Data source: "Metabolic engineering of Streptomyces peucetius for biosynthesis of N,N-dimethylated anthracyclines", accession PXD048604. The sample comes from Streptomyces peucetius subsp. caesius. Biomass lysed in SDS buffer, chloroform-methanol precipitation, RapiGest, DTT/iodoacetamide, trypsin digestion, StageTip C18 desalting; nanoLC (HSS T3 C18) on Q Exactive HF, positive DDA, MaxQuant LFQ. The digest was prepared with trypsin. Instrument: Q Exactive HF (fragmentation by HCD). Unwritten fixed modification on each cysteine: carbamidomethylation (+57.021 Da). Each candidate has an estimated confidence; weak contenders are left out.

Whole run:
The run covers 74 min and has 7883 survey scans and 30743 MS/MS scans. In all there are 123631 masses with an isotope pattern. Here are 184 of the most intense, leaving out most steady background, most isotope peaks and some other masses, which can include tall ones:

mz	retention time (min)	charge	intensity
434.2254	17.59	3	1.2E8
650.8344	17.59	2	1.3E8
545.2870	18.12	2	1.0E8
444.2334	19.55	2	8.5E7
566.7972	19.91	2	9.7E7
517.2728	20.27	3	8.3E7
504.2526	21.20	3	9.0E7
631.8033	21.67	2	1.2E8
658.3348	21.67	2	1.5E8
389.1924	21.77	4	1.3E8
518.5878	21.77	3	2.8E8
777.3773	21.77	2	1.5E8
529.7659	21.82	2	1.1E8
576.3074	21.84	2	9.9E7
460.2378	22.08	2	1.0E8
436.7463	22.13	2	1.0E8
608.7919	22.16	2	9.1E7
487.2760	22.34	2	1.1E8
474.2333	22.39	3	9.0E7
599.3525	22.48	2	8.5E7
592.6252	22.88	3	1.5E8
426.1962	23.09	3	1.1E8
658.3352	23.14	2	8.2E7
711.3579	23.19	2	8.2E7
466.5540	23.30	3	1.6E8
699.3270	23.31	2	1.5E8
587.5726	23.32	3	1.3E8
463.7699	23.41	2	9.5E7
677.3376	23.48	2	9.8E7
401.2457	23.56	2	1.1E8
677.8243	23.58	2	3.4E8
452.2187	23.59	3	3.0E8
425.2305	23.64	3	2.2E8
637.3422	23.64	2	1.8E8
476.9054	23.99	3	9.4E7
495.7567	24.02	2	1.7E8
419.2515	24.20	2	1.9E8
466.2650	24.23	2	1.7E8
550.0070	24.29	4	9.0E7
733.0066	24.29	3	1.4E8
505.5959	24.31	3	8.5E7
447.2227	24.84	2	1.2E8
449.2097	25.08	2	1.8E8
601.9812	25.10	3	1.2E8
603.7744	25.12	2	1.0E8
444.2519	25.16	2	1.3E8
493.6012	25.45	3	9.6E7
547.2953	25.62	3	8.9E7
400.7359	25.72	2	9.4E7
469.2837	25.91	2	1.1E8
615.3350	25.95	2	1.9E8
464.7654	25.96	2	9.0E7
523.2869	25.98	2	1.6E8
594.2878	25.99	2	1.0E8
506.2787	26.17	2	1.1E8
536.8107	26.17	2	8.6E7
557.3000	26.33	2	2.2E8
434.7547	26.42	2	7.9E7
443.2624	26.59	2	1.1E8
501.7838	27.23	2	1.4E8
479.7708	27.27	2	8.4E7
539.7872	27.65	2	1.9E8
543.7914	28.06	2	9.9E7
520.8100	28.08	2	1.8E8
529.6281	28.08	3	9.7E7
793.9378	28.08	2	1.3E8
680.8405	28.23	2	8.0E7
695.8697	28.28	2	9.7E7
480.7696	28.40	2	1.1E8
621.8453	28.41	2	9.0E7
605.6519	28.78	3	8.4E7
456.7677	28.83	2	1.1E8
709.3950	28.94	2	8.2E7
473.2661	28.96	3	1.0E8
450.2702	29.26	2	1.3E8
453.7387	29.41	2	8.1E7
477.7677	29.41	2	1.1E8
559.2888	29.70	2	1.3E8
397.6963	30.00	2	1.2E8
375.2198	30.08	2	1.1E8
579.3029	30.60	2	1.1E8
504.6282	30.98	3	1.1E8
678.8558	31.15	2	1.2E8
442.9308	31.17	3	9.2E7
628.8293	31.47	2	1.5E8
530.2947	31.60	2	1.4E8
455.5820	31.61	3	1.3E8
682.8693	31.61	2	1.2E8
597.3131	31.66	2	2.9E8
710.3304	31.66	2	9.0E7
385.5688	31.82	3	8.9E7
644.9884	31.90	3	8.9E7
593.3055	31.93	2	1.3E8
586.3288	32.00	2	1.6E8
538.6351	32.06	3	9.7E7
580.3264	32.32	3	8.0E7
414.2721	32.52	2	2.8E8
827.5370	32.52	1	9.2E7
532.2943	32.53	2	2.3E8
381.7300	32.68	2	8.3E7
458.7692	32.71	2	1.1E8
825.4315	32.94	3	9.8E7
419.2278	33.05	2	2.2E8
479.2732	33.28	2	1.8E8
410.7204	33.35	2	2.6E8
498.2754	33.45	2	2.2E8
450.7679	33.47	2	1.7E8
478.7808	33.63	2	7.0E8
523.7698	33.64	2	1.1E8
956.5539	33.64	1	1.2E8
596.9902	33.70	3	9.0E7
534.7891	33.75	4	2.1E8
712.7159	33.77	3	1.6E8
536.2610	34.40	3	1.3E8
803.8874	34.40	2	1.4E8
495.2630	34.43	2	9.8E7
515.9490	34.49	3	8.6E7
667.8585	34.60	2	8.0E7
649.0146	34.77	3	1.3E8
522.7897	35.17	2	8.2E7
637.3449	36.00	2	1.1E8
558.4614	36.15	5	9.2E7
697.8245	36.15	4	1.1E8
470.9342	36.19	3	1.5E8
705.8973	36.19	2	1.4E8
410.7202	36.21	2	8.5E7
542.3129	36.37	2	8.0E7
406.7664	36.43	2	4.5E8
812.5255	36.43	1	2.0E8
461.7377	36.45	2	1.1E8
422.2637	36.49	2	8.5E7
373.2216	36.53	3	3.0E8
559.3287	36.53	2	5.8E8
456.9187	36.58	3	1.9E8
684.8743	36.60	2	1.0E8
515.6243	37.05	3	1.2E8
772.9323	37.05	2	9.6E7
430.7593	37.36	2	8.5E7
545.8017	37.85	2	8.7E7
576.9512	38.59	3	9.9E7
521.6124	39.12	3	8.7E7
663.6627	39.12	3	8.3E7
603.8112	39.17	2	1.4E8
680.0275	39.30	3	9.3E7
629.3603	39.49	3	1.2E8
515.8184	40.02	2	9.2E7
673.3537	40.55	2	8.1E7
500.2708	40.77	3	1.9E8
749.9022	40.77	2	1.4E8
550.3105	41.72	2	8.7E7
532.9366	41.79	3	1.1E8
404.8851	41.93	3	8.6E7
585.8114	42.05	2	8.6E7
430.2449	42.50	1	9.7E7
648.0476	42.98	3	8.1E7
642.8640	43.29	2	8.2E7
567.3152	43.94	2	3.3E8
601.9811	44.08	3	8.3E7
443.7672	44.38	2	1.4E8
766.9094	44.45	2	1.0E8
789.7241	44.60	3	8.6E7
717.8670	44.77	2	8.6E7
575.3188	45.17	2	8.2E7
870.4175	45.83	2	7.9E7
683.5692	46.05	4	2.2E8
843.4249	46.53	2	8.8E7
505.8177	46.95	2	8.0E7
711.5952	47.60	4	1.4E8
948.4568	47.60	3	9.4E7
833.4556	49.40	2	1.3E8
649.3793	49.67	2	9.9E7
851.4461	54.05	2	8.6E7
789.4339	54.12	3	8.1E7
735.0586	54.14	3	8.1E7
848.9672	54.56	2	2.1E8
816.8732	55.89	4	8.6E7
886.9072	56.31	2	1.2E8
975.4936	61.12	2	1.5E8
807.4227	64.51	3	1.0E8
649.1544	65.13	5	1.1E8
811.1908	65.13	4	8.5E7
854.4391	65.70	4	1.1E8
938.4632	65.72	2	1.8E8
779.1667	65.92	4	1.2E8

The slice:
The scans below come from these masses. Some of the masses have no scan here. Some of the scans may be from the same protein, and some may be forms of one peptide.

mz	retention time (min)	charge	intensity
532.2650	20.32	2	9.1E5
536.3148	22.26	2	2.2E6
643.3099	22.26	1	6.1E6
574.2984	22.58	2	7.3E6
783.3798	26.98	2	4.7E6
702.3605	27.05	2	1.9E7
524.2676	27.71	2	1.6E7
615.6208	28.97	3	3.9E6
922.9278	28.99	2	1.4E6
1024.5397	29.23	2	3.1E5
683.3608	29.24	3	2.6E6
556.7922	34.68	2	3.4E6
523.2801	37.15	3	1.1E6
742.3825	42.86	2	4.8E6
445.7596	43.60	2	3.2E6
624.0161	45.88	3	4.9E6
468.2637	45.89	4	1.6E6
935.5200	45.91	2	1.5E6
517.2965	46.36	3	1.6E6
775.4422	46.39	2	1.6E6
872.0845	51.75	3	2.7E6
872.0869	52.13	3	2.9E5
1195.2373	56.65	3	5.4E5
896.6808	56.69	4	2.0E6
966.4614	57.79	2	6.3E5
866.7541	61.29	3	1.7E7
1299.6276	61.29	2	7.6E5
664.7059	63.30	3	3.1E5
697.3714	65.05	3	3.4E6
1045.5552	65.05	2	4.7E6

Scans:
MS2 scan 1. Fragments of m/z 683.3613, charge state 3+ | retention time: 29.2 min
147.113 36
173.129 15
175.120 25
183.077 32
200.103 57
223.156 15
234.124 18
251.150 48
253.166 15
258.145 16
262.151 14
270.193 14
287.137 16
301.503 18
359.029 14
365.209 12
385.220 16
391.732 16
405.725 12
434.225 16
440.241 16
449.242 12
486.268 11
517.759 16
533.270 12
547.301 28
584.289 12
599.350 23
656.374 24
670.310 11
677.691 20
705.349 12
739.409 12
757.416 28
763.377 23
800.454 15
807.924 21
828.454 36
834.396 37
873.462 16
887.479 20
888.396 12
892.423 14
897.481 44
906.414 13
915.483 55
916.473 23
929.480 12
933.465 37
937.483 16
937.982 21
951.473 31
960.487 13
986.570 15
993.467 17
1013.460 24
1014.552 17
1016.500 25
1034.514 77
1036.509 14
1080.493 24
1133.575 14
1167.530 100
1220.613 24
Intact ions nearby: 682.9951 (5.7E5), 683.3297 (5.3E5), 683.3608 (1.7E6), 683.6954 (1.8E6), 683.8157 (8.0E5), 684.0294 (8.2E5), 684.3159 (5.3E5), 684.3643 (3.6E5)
Explained peaks: 147.113 (y1), 434.225 (y4), 705.349 (y6), 834.396 (y7), 933.465 (y8), 1034.514 (y9), 517.759 (y9^2), 1133.575 (y10), 1220.613 (y11), 270.193 (b2), 385.220 (b3), 486.268 (b4), 599.350 (b5), 656.374 (b6), 757.416 (b7), 828.454 (b8), 915.483 (b9), 1014.552 (b10), 807.924 (b15^2), 951.473 (b18^2), 258.145 (y2-H2O), 1016.500 (y9-H2O), 253.166 (b2-NH3), 739.409 (b7-H2O), 405.725 (b8-H2O^2), 897.481 (b9-H2O), 449.242 (b9-H2O^2), 986.570 (a10), 677.691 (parent-NH3^3)
Rank 1: IRDTIGTASVTVERDGTEK
Assignment confidence: high

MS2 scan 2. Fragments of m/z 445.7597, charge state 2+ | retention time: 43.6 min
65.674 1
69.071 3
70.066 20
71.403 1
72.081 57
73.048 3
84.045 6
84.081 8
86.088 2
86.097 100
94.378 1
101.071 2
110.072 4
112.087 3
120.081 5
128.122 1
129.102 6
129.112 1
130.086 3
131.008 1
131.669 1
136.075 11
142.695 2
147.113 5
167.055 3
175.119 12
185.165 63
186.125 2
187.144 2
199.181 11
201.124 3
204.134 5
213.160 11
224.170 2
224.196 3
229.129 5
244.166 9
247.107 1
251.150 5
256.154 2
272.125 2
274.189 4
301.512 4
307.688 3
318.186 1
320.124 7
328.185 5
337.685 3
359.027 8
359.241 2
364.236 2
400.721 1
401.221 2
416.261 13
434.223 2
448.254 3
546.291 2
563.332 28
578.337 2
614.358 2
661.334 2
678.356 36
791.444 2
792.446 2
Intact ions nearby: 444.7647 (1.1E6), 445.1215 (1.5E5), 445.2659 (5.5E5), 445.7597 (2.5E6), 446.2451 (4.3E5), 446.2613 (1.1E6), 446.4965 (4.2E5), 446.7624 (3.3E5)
Explained peaks: 175.119 (y1), 359.241 (y3), 416.261 (y4), 563.332 (y5), 678.356 (y6), 791.444 (y7), 213.160 (b2), 328.185 (b3), 229.129 (y2-NH3), 661.334 (y6-NH3), 185.165 (a2), 320.124 (internal DFG), 72.081 (immonium V), 86.097 (immonium L/I), 112.087 (immonium R-NH3), 120.081 (immonium F)
Rank 1: VIDFGIAR
Assignment confidence: high

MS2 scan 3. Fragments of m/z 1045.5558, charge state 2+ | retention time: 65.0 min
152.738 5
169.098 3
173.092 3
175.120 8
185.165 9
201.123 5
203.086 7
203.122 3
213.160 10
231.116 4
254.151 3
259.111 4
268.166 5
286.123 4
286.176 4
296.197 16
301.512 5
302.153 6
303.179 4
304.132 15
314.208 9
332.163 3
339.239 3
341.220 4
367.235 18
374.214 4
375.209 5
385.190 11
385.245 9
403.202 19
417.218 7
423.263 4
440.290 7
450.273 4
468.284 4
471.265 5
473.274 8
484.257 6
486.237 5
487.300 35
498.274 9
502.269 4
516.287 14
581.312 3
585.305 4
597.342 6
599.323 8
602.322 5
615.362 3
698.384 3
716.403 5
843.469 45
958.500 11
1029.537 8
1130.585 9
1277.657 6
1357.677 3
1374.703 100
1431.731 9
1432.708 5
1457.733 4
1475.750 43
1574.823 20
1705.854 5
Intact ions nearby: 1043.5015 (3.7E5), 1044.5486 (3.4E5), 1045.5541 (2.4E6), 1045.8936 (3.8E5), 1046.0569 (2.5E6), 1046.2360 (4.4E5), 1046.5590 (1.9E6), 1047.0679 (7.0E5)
Explained peaks: 175.120 (y1), 303.179 (y3), 374.214 (y4), 487.300 (y5), 602.322 (y6), 843.469 (y9), 958.500 (y10), 1029.537 (y11), 1130.585 (y12), 1277.657 (y13), 1374.703 (y14), 1475.750 (y15), 1574.823 (y16), 1705.854 (y17), 213.160 (b2), 314.208 (b3), 385.245 (b4), 516.287 (b5), 615.362 (b6), 716.403 (b7), 585.305 (y6-NH3), 1457.733 (y15-H2O), 296.197 (b3-H2O), 367.235 (b4-H2O), 498.274 (b5-H2O), 597.342 (b6-H2O), 698.384 (b7-H2O), 1357.677 (b14-H2O), 185.165 (a2), 173.092 (internal TA), 201.123 (internal VT), 203.086 (internal AM), 203.122 (internal MV-CO), 231.116 (internal MV), 268.166 (internal LTA-H2O), 286.123 (internal TAM-H2O), 286.176 (internal LTA), 302.153 (internal AMV), 304.132 (internal TAM), 332.163 (internal MVT), 403.202 (internal TAMV), 417.218 (internal LTAM)
Rank 1: VLTAMVTPFTADGALDLAGAR
Assignment confidence: high

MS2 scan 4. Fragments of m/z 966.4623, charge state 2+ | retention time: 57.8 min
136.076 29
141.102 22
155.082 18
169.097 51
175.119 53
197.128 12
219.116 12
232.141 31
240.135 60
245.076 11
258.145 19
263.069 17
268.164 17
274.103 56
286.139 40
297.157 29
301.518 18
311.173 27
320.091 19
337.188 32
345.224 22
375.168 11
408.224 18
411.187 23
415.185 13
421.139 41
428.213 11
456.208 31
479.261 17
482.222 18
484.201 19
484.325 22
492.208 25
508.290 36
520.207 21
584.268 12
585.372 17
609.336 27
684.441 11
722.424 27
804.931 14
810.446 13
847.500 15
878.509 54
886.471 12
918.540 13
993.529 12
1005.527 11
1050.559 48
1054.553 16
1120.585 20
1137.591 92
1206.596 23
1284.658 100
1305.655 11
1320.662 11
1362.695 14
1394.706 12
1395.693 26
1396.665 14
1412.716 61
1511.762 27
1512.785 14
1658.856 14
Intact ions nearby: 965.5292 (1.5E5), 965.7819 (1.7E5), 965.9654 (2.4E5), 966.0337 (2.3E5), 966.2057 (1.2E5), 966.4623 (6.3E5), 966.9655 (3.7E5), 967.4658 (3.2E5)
Explained peaks: 175.119 (y1), 232.141 (y2), 345.224 (y3), 508.290 (y4), 609.336 (y5), 722.424 (y6), 878.509 (y8), 993.529 (y9), 1050.559 (y10), 1137.591 (y11), 1284.658 (y12), 1412.716 (y13), 274.103 (b3), 421.139 (b4), 520.207 (b5), 1394.706 (y13-H2O), 1395.693 (y13-NH3), 456.208 (b5-CH4SO), 584.268 (b6-CH4SO), 263.069 (internal DM(ox)), 320.091 (internal GDM(ox)), 375.168 (internal M(ox)VQ), 136.076 (immonium Y)
Rank 1: TGDM(ox)VQFSGDGVLTYLGR
Assignment confidence: high

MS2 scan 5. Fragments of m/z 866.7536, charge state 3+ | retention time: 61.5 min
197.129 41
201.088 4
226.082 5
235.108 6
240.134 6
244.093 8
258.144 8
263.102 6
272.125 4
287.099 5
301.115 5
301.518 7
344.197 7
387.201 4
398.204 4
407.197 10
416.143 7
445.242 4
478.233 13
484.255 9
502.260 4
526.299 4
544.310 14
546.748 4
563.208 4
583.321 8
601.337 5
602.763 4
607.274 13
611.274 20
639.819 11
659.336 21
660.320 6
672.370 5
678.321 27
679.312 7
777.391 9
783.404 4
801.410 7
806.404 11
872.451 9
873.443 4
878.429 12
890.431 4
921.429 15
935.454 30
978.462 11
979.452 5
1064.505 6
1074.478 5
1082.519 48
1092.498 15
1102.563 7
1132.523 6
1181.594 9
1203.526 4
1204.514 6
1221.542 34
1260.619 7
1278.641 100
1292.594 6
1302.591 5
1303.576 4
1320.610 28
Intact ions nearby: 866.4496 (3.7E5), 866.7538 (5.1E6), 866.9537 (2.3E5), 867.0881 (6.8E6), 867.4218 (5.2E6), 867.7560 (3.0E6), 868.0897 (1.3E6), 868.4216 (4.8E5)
Explained peaks: 407.197 (y3), 478.233 (y4), 607.274 (y5), 678.321 (y6), 777.391 (y7), 878.429 (y8), 935.454 (y9), 1082.519 (y10), 1181.594 (y11), 1278.641 (y12), 639.819 (y12^2), 445.242 (b5), 544.310 (b6), 659.336 (b7), 806.404 (b8), 921.429 (b9), 978.462 (b10), 1092.498 (b11), 546.748 (b11^2), 1221.542 (b12), 611.274 (b12^2), 1320.610 (b13), 258.144 (y2-H2O), 1064.505 (y10-H2O), 1260.619 (y12-H2O), 240.134 (b3-NH3), 526.299 (b6-H2O), 1074.478 (b11-H2O), 1203.526 (b12-H2O), 1204.514 (b12-NH3), 602.763 (b12-NH3^2), 1302.591 (b13-H2O), 1303.576 (b13-NH3), 197.129 (internal VP), 201.088 (internal AE), 226.082 (internal NE-H2O), 235.108 (internal DF-CO), 244.093 (internal NE), 263.102 (internal DF), 272.125 (internal AEA), 287.099 (internal DGN), 301.115 (internal GNE), 344.197 (internal PVF), 416.143 (internal DGNE), 601.337 (internal PVFGTV)
Rank 1: KAGTSVDFDGNEVPVFGTVAEAMEK
Assignment confidence: high

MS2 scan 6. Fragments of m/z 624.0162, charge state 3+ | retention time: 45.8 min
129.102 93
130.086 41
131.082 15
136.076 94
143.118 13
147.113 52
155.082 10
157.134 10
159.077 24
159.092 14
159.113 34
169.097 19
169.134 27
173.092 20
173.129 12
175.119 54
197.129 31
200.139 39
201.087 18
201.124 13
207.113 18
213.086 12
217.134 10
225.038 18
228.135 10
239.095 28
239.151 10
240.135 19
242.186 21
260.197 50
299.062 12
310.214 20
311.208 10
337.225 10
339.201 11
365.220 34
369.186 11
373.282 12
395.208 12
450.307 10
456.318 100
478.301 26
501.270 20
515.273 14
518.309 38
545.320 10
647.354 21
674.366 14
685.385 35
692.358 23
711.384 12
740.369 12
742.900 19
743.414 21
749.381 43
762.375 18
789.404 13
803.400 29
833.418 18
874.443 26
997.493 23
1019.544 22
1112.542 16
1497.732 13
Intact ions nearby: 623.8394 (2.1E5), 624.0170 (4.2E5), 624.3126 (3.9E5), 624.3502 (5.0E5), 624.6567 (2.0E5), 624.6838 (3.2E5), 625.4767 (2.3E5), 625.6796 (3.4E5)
Explained peaks: 147.113 (y1), 260.197 (y2), 373.282 (y3), 685.385 (y12^2), 742.900 (y13^2), 501.270 (b5), 749.381 (b14^2), 129.102 (y1-H2O), 130.086 (y1-NH3), 242.186 (y2-H2O), 240.135 (b3-H2O), 740.369 (b14-H2O^2), 369.186 (internal RPD)
Rank 1: GSLKDVRPDDLTAEIIK
Assignment confidence: fairly high

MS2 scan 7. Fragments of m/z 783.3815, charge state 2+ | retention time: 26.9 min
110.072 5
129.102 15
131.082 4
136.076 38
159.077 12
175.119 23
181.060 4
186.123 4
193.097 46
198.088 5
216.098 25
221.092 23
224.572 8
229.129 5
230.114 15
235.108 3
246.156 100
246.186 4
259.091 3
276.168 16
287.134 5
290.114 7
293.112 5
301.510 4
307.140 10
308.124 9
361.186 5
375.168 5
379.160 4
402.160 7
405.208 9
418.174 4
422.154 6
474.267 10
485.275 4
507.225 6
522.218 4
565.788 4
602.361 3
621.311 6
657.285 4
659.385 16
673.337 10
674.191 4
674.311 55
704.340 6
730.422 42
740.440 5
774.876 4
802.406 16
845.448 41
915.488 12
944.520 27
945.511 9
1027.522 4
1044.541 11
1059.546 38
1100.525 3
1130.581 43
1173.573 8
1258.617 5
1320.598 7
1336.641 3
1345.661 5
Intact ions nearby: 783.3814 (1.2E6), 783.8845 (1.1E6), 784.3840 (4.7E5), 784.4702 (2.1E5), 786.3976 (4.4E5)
Explained peaks: 175.119 (y1), 276.168 (y2), 405.208 (y3), 674.311 (y6), 802.406 (y7), 915.488 (y8), 1044.541 (y9), 1173.573 (y10), 1336.641 (y11), 704.340 (y12^2), 159.077 (b2), 230.114 (b3), 522.218 (b5), 657.285 (y6-NH3), 1027.522 (y9-NH3), 375.168 (b4-H2O), 131.082 (a2), 422.154 (internal YEE), 136.076 (immonium Y)
Rank 1: SAAYEELKPGDETR
Assignment confidence: high

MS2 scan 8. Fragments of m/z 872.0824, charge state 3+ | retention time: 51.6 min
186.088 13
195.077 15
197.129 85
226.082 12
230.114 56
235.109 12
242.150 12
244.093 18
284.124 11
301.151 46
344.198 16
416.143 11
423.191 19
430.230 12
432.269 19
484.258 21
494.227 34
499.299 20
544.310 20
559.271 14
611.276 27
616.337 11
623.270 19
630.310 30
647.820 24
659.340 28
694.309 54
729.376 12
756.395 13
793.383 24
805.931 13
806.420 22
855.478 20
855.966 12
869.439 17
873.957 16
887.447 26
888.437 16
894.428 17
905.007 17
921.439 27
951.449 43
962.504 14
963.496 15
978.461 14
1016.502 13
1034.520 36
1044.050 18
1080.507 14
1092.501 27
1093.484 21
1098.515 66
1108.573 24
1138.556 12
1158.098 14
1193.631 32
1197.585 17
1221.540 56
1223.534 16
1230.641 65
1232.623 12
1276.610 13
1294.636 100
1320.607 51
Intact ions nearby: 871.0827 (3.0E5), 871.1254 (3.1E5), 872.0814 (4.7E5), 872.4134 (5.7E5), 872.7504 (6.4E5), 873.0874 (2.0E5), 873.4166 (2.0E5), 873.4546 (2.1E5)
Against scan 5, the neutral mass is about 15.99 Da heavier. Recurring here: scan 5's b6, b7, b9, b10, b11, b12, b12^2 and b13. Shifted by that mass: that scan's y3 to 423.191, y4 to 494.227, y5 to 623.270, y6 to 694.309, y7 to 793.383.
Explained peaks: 423.191 (y3), 494.227 (y4), 623.270 (y5), 694.309 (y6), 793.383 (y7), 894.428 (y8), 951.449 (y9), 1098.515 (y10), 1197.585 (y11), 1294.636 (y12), 647.820 (y12^2), 544.310 (b6), 659.340 (b7), 921.439 (b9), 978.461 (b10), 1092.501 (b11), 1221.540 (b12), 611.276 (b12^2), 1320.607 (b13), 430.230 (y4-CH4SO), 559.271 (y5-CH4SO), 630.310 (y6-CH4SO), 729.376 (y7-CH4SO), 887.447 (y9-CH4SO), 1034.520 (y10-CH4SO), 1080.507 (y10-H2O), 1230.641 (y12-CH4SO), 1276.610 (y12-H2O), 197.129 (internal VP), 226.082 (internal NE-H2O), 230.114 (internal AGT), 244.093 (internal NE), 344.198 (internal PVF), 416.143 (internal DGNE)
Rank 1: KAGTSVDFDGNEVPVFGTVAEAM(ox)EK
Assignment confidence: high

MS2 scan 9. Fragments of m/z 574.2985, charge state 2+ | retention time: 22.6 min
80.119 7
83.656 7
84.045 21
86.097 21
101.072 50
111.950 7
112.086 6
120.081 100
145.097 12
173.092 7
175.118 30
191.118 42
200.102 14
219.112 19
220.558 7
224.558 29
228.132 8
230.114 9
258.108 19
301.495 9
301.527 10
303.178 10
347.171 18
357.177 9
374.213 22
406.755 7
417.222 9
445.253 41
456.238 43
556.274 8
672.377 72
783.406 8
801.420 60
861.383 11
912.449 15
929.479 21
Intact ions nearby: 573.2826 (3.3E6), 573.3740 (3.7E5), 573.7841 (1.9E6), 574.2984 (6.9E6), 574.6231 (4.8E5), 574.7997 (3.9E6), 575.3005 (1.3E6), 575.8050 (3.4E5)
Explained peaks: 175.118 (y1), 303.178 (y2), 374.213 (y3), 445.253 (y4), 672.377 (y6), 801.420 (y7), 929.479 (y8), 219.112 (b2), 347.171 (b3), 783.406 (y7-H2O), 912.449 (y8-NH3), 456.238 (y8-H2O^2), 191.118 (a2), 200.102 (internal AQ), 228.132 (internal VQ), 230.114 (internal QE-CO), 258.108 (internal QE), 357.177 (internal QEV), 84.045 (immonium E-H2O), 101.072 (immonium Q), 112.086 (immonium R-NH3), 120.081 (immonium F)
Rank 1: FAQEVQAAQR
Assignment confidence: high

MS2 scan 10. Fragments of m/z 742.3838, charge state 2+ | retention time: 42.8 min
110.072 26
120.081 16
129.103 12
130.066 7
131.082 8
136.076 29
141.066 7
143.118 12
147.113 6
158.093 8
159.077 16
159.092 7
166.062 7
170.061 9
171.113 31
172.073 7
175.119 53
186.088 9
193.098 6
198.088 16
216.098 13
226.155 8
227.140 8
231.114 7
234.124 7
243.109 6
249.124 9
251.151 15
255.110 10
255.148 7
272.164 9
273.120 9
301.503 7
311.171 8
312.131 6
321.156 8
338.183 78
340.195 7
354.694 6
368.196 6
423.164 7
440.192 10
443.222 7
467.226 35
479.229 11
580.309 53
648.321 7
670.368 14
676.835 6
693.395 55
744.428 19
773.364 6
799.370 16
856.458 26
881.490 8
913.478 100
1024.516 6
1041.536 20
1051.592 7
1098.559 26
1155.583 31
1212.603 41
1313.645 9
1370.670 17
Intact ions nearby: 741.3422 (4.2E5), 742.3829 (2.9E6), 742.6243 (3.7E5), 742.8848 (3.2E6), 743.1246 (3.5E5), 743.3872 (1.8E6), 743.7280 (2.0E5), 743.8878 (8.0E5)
Explained peaks: 175.119 (y1), 338.183 (y2), 467.226 (y3), 580.309 (y4), 693.395 (y5), 856.458 (y6), 913.478 (y7), 1041.536 (y8), 1098.559 (y9), 1155.583 (y10), 1212.603 (y11), 1313.645 (y12), 1370.670 (y13), 171.113 (b2), 272.164 (b3), 443.222 (b6), 158.093 (y1-NH3), 321.156 (y2-NH3), 1024.516 (y8-NH3), 648.321 (y12-H2O^2), 676.835 (y13-H2O^2), 311.171 (b4-H2O), 368.196 (b5-H2O), 773.364 (b9-H2O), 143.118 (a2), 131.082 (internal GT-CO), 141.066 (internal GT-H2O), 159.077 (internal GT), 172.073 (internal GGG), 186.088 (internal GQ), 198.088 (internal GTG-H2O), 216.098 (internal GTG), 243.109 (internal GGQ), 273.120 (internal GTGG), 136.076 (immonium Y)
Rank 1: IGTGGGQGYILEYR
Assignment confidence: high

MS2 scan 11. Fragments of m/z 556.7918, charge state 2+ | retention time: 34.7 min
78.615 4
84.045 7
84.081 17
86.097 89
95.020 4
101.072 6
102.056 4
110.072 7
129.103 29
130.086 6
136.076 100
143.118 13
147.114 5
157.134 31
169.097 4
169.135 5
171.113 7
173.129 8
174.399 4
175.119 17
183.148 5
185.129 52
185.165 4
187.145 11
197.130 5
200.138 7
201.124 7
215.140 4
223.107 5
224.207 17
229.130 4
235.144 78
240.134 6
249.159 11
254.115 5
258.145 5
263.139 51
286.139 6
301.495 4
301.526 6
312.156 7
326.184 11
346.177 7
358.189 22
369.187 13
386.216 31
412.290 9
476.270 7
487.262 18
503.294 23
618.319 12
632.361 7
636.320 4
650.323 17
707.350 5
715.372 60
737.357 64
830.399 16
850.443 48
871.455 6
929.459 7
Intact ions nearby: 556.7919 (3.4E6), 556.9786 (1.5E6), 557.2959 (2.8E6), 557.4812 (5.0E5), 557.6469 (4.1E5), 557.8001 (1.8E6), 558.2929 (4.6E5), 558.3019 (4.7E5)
Explained peaks: 175.119 (y1), 386.216 (y4), 487.262 (y5), 650.323 (y6), 737.357 (y7), 850.443 (y8), 263.139 (b2), 235.144 (a2), 173.129 (internal LS-CO), 201.124 (internal LS), 86.097 (immonium L/I), 136.076 (immonium Y)
Rank 1: VYLSYTPGGR
Assignment confidence: high

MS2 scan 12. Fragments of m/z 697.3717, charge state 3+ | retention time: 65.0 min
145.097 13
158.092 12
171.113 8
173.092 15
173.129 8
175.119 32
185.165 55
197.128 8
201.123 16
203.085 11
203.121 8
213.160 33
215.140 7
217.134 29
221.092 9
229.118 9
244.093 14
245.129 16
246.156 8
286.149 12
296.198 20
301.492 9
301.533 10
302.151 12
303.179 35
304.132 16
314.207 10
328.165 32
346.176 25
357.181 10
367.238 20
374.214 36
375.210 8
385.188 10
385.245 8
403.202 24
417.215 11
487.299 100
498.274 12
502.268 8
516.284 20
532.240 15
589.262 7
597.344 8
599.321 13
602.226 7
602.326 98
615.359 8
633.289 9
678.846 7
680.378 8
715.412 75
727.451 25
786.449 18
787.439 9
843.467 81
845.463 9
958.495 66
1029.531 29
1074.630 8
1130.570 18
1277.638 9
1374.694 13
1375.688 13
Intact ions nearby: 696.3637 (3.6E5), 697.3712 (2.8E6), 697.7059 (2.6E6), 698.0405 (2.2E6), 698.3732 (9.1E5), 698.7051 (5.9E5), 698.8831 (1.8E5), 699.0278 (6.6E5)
Same neutral mass as scan 3, in a different charge state and at about the same time. Recurring here: that scan's y5, y6, y9, y10, y11, y12, y13 and y14.
Explained peaks: 175.119 (y1), 246.156 (y2), 303.179 (y3), 374.214 (y4), 487.299 (y5), 602.326 (y6), 715.412 (y7), 786.449 (y8), 843.467 (y9), 958.495 (y10), 1029.531 (y11), 1130.570 (y12), 1277.638 (y13), 1374.694 (y14), 213.160 (b2), 314.207 (b3), 385.245 (b4), 516.284 (b5), 615.359 (b6), 1375.688 (b14), 158.092 (y1-NH3), 286.149 (y3-NH3), 678.846 (y14-H2O^2), 296.198 (b3-H2O), 367.238 (b4-H2O), 498.274 (b5-H2O), 597.344 (b6-H2O), 185.165 (a2), 145.097 (internal TA-CO), 173.092 (internal TA), 173.129 (internal VT-CO), 197.128 (internal LT-H2O), 201.123 (internal VT), 203.085 (internal AM), 215.140 (internal LT), 217.134 (internal PF-CO), 229.118 (internal LD), 244.093 (internal ADG), 245.129 (internal PF), 302.151 (internal AMV), 304.132 (internal TAM), 328.165 (internal TPF-H2O), 346.176 (internal TPF), 403.202 (internal TAMV), 417.215 (internal LTAM), 532.240 (internal PFTAD), 589.262 (internal PFTADG)
Rank 1: VLTAMVTPFTADGALDLAGAR
Assignment confidence: high

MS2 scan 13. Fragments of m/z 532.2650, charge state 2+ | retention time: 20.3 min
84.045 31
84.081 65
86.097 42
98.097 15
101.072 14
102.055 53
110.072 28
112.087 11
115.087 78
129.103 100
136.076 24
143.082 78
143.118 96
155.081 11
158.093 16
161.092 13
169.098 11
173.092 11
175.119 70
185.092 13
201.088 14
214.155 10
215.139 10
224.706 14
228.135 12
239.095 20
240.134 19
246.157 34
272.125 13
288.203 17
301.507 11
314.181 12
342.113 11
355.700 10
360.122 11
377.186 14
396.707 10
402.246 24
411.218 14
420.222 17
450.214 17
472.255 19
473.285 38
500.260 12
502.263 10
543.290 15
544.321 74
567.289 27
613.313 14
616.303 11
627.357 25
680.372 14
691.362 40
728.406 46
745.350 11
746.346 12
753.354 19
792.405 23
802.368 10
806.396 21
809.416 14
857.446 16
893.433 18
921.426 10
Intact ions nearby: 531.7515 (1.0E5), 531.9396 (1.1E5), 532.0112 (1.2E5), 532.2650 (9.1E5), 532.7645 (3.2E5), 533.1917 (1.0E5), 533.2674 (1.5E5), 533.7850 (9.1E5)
Explained peaks: 175.119 (y1), 288.203 (y2), 402.246 (y3), 473.285 (y4), 544.321 (y5), 691.362 (y6), 792.405 (y7), 396.707 (y7^2), 143.082 (b2), 272.125 (b3), 158.093 (y1-NH3), 627.357 (y6-CH4SO), 728.406 (y7-CH4SO), 857.446 (y8-CH4SO), 115.087 (a2), 84.045 (immonium E-H2O), 86.097 (immonium L/I), 102.055 (immonium E), 112.087 (immonium R-NH3)
Rank 1: AAETM(ox)AANLR
Assignment confidence: high

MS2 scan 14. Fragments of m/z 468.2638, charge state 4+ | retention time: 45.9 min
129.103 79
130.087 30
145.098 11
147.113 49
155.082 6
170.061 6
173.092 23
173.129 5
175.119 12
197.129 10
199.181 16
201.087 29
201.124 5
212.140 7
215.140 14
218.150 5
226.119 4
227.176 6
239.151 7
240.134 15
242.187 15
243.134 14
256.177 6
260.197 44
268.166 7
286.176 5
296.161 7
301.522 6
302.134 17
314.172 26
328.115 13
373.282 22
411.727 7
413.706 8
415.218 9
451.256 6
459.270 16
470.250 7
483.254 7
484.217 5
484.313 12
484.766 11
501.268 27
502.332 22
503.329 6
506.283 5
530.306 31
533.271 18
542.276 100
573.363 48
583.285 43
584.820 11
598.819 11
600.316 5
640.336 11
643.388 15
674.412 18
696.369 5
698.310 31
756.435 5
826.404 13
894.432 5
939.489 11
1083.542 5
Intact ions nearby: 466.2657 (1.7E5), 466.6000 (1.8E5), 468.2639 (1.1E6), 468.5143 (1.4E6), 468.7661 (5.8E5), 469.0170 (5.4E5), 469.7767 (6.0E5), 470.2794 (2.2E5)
The same neutral mass as scan 6, in a different charge state and at about the same time. Shared peaks include scan 6's b5, y1, y2 and y3.
Explained peaks: 147.113 (y1), 260.197 (y2), 373.282 (y3), 573.363 (y5), 674.412 (y6), 501.268 (b5), 756.435 (b7), 484.766 (b9^2), 1083.542 (b10), 542.276 (b10^2), 598.819 (b11^2), 129.103 (y1-H2O), 130.087 (y1-NH3), 242.187 (y2-H2O), 484.313 (y4-H2O), 240.134 (b3-H2O), 483.254 (b5-H2O), 533.271 (b10-H2O^2), 640.336 (b12-H2O^2), 145.098 (internal TA-CO), 155.082 (internal TA-H2O), 173.092 (internal TA), 173.129 (internal SL-CO), 197.129 (internal LT-H2O), 199.181 (internal II-CO), 201.087 (internal AE), 201.124 (internal SL), 215.140 (internal LT), 227.176 (internal II), 243.134 (internal EI), 256.177 (internal VR), 268.166 (internal LTA-H2O), 286.176 (internal LTA), 296.161 (internal AEI-H2O), 302.134 (internal TAE), 314.172 (internal AEI), 328.115 (internal PDD), 415.218 (internal LTAE), 484.217 (internal RPDD)
Rank 1: GSLKDVRPDDLTAEIIK
Assignment confidence: high

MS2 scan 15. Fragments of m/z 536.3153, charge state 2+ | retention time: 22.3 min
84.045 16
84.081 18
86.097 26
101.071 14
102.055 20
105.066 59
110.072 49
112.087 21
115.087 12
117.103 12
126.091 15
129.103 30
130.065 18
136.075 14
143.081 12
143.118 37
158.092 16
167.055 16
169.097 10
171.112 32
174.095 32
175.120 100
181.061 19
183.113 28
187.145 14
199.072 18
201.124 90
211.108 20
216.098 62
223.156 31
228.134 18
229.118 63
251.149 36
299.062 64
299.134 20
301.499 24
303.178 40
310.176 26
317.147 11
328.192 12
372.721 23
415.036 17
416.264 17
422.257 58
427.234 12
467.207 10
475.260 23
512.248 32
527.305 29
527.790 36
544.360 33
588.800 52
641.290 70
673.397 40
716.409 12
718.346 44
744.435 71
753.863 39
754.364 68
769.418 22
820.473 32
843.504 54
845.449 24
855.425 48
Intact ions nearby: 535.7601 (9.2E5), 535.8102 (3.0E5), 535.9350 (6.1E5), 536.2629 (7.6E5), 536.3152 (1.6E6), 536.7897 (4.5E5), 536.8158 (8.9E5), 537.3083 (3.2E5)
Explained peaks: 175.120 (y1), 303.178 (y2), 416.264 (y3), 544.360 (y4), 673.397 (y5), 744.435 (y6), 372.721 (y6^2), 843.504 (y7), 422.257 (y7^2), 229.118 (b2), 328.192 (b3), 158.092 (y1-NH3), 211.108 (b2-H2O), 310.176 (b3-H2O), 102.055 (a1), 201.124 (a2), 527.305 (parent-H2O^2), 527.790 (parent-NH3^2), 84.045 (immonium E-H2O), 84.081 (immonium K-NH3), 86.097 (immonium L/I), 101.071 (immonium Q), 112.087 (immonium R-NH3)
Rank 1: EVVAEKLQR
Assignment confidence: high
Probably mixed in: SQTIESYSR/2 at m/z 535.76, with 216.098 (b2), 317.147 (b3), 512.248 (y4), 641.290 (y5), 855.425 (y7)

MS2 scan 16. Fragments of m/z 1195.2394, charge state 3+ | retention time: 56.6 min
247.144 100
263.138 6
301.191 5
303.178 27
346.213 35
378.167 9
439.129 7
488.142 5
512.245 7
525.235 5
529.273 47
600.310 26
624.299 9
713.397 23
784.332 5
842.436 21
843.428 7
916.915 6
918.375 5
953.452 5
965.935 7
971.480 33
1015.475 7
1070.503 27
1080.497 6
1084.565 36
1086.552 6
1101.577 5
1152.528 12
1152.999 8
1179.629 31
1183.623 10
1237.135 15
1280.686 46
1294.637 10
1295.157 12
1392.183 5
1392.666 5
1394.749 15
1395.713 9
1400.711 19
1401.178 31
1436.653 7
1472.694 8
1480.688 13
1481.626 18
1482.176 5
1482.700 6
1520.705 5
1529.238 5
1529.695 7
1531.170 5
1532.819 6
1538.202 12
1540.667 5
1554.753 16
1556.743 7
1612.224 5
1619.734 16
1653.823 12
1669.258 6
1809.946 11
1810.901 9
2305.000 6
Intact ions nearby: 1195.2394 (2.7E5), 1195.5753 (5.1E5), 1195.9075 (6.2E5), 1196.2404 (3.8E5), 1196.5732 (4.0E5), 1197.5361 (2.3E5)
Explained peaks: 303.178 (y2), 529.273 (y4), 600.310 (y5), 713.397 (y6), 842.436 (y7), 971.480 (y8), 1084.565 (y9), 1183.623 (y10), 1280.686 (y11), 1394.749 (y12), 1554.753 (y13), 1653.823 (y14), 1809.946 (y16), 1101.577 (y19^2), 1179.629 (y21^2), 1237.135 (y22^2), 1294.637 (y23^2), 1400.711 (y25^2), 1480.688 (y26^2), 1538.202 (y27^2), 1619.734 (y28^2), 1669.258 (y29^2), 247.144 (b2), 346.213 (b3), 624.299 (b5), 784.332 (b6), 965.935 (b17^2), 1015.475 (b18^2), 1152.528 (b20^2), 512.245 (y4-NH3), 953.452 (y8-H2O), 1392.183 (y25-NH3^2), 1529.238 (y27-H2O^2), 1529.695 (y27-NH3^2), 263.138 (internal VY), 378.167 (internal VYD), 439.129 (internal YDC), 488.142 (internal DCPD), 525.235 (internal FVYD)
Rank 1: VFVYDCPDDDGVRHVGVVCNPVLEELAPEQR
Assignment confidence: high

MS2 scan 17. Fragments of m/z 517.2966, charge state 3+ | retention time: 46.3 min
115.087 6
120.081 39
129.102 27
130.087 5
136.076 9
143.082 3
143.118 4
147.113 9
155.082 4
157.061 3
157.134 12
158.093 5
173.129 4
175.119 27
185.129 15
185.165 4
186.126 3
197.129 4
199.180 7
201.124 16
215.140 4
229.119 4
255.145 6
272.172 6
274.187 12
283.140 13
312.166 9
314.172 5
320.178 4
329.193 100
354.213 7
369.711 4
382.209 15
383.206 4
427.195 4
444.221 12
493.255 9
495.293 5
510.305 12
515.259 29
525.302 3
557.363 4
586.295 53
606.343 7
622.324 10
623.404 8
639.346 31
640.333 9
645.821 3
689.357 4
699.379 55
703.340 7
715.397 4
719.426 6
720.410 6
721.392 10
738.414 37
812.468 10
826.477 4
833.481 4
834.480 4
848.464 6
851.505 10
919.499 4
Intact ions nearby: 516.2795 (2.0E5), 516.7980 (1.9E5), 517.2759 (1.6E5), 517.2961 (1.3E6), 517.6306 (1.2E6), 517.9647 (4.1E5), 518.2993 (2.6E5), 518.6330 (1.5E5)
Explained peaks: 175.119 (y1), 272.172 (y2), 329.193 (y3), 444.221 (y4), 515.259 (y5), 586.295 (y6), 699.379 (y7), 812.468 (y8), 229.119 (b2), 525.302 (b5), 639.346 (b6), 320.178 (b6^2), 738.414 (b7), 369.711 (b7^2), 851.505 (b8), 158.093 (y1-NH3), 255.145 (y2-NH3), 312.166 (y3-NH3), 427.195 (y4-NH3), 622.324 (b6-NH3), 720.410 (b7-H2O), 721.392 (b7-NH3), 834.480 (b8-NH3), 201.124 (a2), 115.087 (internal AA-CO), 143.082 (internal AA), 155.082 (internal GP), 157.134 (internal LA-CO), 185.129 (internal LA), 283.140 (internal PAN), 382.209 (internal PANV), 495.293 (internal PANVL)
Rank 1: DLKPANVLLAADGPR
Assignment confidence: high

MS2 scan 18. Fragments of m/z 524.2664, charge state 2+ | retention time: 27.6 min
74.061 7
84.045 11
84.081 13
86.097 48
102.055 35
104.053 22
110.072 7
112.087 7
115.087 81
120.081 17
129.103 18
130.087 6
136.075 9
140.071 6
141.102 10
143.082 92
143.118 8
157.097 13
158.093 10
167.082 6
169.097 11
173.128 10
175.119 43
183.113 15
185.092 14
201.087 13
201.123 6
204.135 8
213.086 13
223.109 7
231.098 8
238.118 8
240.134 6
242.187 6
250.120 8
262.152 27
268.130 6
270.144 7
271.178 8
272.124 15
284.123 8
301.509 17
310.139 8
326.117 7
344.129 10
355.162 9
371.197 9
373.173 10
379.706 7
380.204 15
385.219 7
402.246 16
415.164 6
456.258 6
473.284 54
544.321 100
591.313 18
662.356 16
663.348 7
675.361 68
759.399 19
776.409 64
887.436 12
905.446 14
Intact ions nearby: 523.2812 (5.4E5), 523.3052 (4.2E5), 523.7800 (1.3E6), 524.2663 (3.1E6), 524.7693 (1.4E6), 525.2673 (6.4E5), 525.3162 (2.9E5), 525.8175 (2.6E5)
Compared with scan 13, the neutral mass is about 16.00 Da lighter. The peaks in common include that scan's b2, b3, y1, y3, y4 and y5. Shifted by that mass: that scan's y6 to 675.361, y7 to 776.409.
Explained peaks: 175.119 (y1), 402.246 (y3), 473.284 (y4), 544.321 (y5), 675.361 (y6), 776.409 (y7), 905.446 (y8), 143.082 (b2), 272.124 (b3), 373.173 (b4), 158.093 (y1-NH3), 271.178 (y2-NH3), 385.219 (y3-NH3), 456.258 (y4-NH3), 379.706 (y7-H2O^2), 887.436 (y8-H2O), 355.162 (b4-H2O), 115.087 (a2), 201.087 (internal AE), 213.086 (internal ET-H2O), 231.098 (internal ET), 74.061 (immonium T), 84.045 (immonium E-H2O), 86.097 (immonium L/I), 102.055 (immonium E), 104.053 (immonium M), 112.087 (immonium R-NH3)
Rank 1: AAETMAANLR
Assignment confidence: high

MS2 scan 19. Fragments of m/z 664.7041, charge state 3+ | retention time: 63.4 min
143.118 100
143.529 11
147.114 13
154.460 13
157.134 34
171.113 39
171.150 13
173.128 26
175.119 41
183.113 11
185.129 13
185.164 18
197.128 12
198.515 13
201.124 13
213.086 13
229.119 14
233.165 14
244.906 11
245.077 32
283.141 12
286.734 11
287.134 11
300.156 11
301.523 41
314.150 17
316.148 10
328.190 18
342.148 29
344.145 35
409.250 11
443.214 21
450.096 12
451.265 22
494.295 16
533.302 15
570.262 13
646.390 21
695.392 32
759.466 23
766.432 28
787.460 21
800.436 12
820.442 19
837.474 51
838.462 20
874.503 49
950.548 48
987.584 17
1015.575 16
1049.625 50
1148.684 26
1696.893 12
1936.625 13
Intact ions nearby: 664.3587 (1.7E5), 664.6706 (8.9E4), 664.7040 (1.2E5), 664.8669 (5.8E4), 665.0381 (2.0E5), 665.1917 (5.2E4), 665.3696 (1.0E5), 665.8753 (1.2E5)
Explained peaks: 175.119 (y1), 695.392 (y6), 766.432 (y7), 837.474 (y8), 950.548 (y9), 1049.625 (y10), 1148.684 (y11), 171.113 (b2), 300.156 (b3), 820.442 (y8-NH3), 143.118 (a2), 316.148 (internal TVD), 344.145 (internal VDE), 443.214 (internal VDEV)
Rank 1: GLETVDEVVVLAAGHVVQR isolated at M+1
Assignment confidence: high

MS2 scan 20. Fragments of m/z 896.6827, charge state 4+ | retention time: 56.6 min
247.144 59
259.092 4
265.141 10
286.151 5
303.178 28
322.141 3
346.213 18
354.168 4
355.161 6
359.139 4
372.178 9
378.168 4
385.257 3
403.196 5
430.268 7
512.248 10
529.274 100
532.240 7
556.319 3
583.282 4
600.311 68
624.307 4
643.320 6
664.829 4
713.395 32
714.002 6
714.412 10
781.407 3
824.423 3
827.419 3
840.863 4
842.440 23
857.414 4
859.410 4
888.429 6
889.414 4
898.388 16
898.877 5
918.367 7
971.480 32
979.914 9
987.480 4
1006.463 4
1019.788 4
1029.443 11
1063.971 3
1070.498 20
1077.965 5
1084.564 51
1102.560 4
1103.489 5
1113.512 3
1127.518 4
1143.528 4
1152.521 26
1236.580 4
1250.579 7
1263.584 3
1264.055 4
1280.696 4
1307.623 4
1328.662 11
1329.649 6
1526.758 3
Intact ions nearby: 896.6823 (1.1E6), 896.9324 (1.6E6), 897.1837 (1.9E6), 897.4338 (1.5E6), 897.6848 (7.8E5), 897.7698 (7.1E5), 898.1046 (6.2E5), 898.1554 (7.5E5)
The same neutral mass as scan 16, in a different charge state and at about the same time. The peaks in common include scan 16's y2, y4, y5, y6, y7, y8, y9 and y11.
Explained peaks: 303.178 (y2), 529.274 (y4), 265.141 (y4^2), 600.311 (y5), 713.395 (y6), 842.440 (y7), 971.480 (y8), 1084.564 (y9), 1280.696 (y11), 827.419 (y14^2), 987.480 (y26^3), 247.144 (b2), 346.213 (b3), 624.307 (b5), 1152.521 (b20^2), 1250.579 (b22^2), 286.151 (y2-NH3), 512.248 (y4-NH3), 583.282 (y5-NH3), 824.423 (y7-H2O), 1006.463 (b18-H2O^2), 259.092 (internal EE), 354.168 (internal LEE-H2O), 355.161 (internal PEQ), 372.178 (internal LEE), 378.168 (internal VYD)
Rank 1: VFVYDCPDDDGVRHVGVVCNPVLEELAPEQR
Assignment confidence: fairly high

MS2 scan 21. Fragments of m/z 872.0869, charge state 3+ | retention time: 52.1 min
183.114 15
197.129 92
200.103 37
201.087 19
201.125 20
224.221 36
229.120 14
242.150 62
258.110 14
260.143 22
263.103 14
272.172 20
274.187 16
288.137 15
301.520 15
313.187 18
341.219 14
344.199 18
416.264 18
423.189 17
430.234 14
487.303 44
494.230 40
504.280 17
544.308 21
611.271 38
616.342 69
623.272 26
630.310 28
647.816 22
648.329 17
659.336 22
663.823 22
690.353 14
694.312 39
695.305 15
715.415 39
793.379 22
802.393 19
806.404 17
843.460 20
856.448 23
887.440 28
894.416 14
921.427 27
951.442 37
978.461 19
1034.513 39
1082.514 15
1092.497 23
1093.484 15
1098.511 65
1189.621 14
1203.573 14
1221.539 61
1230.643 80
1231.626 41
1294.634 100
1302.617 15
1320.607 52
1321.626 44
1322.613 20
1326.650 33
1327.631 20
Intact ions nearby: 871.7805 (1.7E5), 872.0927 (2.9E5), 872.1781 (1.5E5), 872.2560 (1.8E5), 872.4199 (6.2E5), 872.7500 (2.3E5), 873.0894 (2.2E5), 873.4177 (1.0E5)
The same precursor as scan 8. Shared peaks include scan 8's y5, y6, y7, y8, y9, y10, y12 and y12^2.
Explained peaks: 423.189 (y3), 494.230 (y4), 623.272 (y5), 694.312 (y6), 793.379 (y7), 894.416 (y8), 951.442 (y9), 1098.511 (y10), 1294.634 (y12), 647.816 (y12^2), 544.308 (b6), 659.336 (b7), 806.404 (b8), 921.427 (b9), 978.461 (b10), 1092.497 (b11), 1221.539 (b12), 611.271 (b12^2), 1320.607 (b13), 630.310 (y6-CH4SO), 1034.513 (y10-CH4SO), 1230.643 (y12-CH4SO), 183.114 (b2-NH3), 344.199 (internal PVF)
Rank 1: KAGTSVDFDGNEVPVFGTVAEAM(ox)EK
Assignment confidence: high

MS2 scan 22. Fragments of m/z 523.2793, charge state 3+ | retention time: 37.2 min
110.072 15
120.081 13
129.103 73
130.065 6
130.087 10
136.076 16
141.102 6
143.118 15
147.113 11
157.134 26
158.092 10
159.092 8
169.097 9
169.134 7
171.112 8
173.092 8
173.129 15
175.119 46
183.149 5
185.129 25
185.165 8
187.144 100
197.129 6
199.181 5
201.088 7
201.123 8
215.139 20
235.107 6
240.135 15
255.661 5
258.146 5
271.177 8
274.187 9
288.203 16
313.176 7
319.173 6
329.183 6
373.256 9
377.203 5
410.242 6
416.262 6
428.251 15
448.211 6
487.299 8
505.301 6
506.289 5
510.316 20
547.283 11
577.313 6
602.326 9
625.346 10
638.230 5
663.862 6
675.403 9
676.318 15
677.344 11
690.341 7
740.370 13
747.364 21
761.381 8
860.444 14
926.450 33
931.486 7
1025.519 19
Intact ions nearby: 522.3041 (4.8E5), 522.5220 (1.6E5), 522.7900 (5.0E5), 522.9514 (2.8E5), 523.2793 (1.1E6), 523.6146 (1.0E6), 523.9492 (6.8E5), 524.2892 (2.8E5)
Explained peaks: 175.119 (y1), 274.187 (y2), 373.256 (y3), 510.316 (y4), 255.661 (y4^2), 625.346 (y5), 313.176 (y5^2), 740.370 (y6), 926.450 (y7), 1025.519 (y8), 577.313 (y9^2), 677.344 (y11^2), 215.139 (b2), 158.092 (y1-NH3), 197.129 (b2-H2O), 187.144 (a2), 157.134 (internal LA-CO), 173.092 (internal AE-CO), 185.129 (internal LA), 201.088 (internal AE), 240.135 (internal EK-H2O), 258.146 (internal EK), 329.183 (internal AEK), 428.251 (internal AEKV), 110.072 (immonium H), 159.092 (immonium W)
Rank 1: TLAEKVWDDHVVR
Assignment confidence: high

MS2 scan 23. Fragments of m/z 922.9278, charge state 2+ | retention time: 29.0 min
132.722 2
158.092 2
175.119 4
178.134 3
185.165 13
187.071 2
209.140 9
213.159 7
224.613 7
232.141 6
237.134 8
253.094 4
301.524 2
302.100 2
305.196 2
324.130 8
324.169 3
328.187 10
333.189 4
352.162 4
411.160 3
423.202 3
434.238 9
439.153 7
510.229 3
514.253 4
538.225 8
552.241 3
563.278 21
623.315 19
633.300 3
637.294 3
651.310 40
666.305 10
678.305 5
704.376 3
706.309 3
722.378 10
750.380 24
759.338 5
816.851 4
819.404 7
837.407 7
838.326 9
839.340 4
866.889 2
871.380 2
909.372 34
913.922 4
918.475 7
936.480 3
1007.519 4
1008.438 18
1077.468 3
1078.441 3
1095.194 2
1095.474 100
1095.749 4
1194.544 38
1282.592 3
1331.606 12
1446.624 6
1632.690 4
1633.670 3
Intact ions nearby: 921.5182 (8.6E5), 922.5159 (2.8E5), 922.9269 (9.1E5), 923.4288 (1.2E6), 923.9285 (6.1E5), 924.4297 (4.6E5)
Explained peaks: 175.119 (y1), 232.141 (y2), 333.189 (y3), 434.238 (y4), 563.278 (y5), 678.305 (y6), 909.372 (y8), 1008.438 (y9), 1095.474 (y10), 1194.544 (y11), 1331.606 (y12), 666.305 (y12^2), 1446.624 (y13), 759.338 (y14^2), 1632.690 (y15), 816.851 (y15^2), 213.159 (b2), 328.187 (b3), 514.253 (b5), 651.310 (b6), 750.380 (b7), 837.407 (b8), 936.480 (b9), 1007.519 (b10), 706.309 (b13^2), 158.092 (y1-NH3), 1077.468 (y10-H2O), 1078.441 (y10-NH3), 633.300 (b6-H2O), 819.404 (b8-H2O), 918.475 (b9-H2O), 185.165 (a2), 623.315 (a6), 913.922 (parent-H2O^2), 187.071 (internal DA), 209.140 (internal HV-CO), 237.134 (internal HV), 253.094 (internal DH), 302.100 (internal DAD), 324.130 (internal ADH), 324.169 (internal HVS), 352.162 (internal DHV), 423.202 (internal ADHV)
Rank 1: LVDADHVSVACDETTGR
Assignment confidence: high

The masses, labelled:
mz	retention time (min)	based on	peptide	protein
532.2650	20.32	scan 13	AAETM(ox)AANLR	-
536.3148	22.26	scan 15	EVVAEKLQR	-
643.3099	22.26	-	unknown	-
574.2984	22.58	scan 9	FAQEVQAAQR	Serine/threonine protein kinase (A0ABY6IED4)
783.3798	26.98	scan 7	SAAYEELKPGDETR	Site-2 protease family protein (A0ABY6ICJ6)
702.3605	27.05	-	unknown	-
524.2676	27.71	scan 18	AAETMAANLR	-
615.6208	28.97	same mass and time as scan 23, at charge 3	LVDADHVSVACDETTGR	-
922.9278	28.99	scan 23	LVDADHVSVACDETTGR	-
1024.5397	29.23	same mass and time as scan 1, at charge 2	IRDTIGTASVTVERDGTEK	Site-2 protease family protein (A0ABY6ICJ6)
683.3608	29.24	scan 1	IRDTIGTASVTVERDGTEK	Site-2 protease family protein (A0ABY6ICJ6)
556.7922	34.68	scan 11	VYLSYTPGGR	Serine/threonine protein kinase (A0ABY6IED4)
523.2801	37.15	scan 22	TLAEKVWDDHVVR	leuC
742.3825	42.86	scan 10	IGTGGGQGYILEYR	leuC
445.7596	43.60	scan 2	VIDFGIAR	Serine/threonine protein kinase (A0ABY6IED4)
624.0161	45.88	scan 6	GSLKDVRPDDLTAEIIK	-
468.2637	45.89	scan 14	GSLKDVRPDDLTAEIIK	-
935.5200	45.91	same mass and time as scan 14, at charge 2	GSLKDVRPDDLTAEIIK	-
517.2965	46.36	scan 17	DLKPANVLLAADGPR	Serine/threonine protein kinase (A0ABY6IED4)
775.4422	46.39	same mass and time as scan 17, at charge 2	DLKPANVLLAADGPR	Serine/threonine protein kinase (A0ABY6IED4)
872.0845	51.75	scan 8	KAGTSVDFDGNEVPVFGTVAEAM(ox)EK	-
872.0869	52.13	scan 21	KAGTSVDFDGNEVPVFGTVAEAM(ox)EK	-
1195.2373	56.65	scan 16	VFVYDCPDDDGVRHVGVVCNPVLEELAPEQR	-
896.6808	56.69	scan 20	VFVYDCPDDDGVRHVGVVCNPVLEELAPEQR	-
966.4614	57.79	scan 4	TGDM(ox)VQFSGDGVLTYLGR	-
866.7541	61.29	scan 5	KAGTSVDFDGNEVPVFGTVAEAMEK	-
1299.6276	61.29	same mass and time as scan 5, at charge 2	KAGTSVDFDGNEVPVFGTVAEAMEK	-
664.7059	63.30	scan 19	GLETVDEVVVLAAGHVVQR isolated at M+1	-
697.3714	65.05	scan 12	VLTAMVTPFTADGALDLAGAR	-
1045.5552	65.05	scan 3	VLTAMVTPFTADGALDLAGAR	-

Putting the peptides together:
- Scans 1 and 7: 2 peptides of Site-2 protease family protein (OGH68_26915, A0ABY6ICJ6). These scans cover residues 102-115 and 215-233 of its 433 residues.
- Scans 2, 9, 11 and 17: 4 peptides of Serine/threonine protein kinase (OGH68_30570, A0ABY6IED4). These scans cover residues 39-48, 69-78 and 147-169 of its 637 residues.
- Scans 10 and 22: 2 peptides of 3-isopropylmalate dehydratase large subunit (leuC, A0ABY6ICB7). These scans cover residues 4-16 and 191-204 of its 474 residues.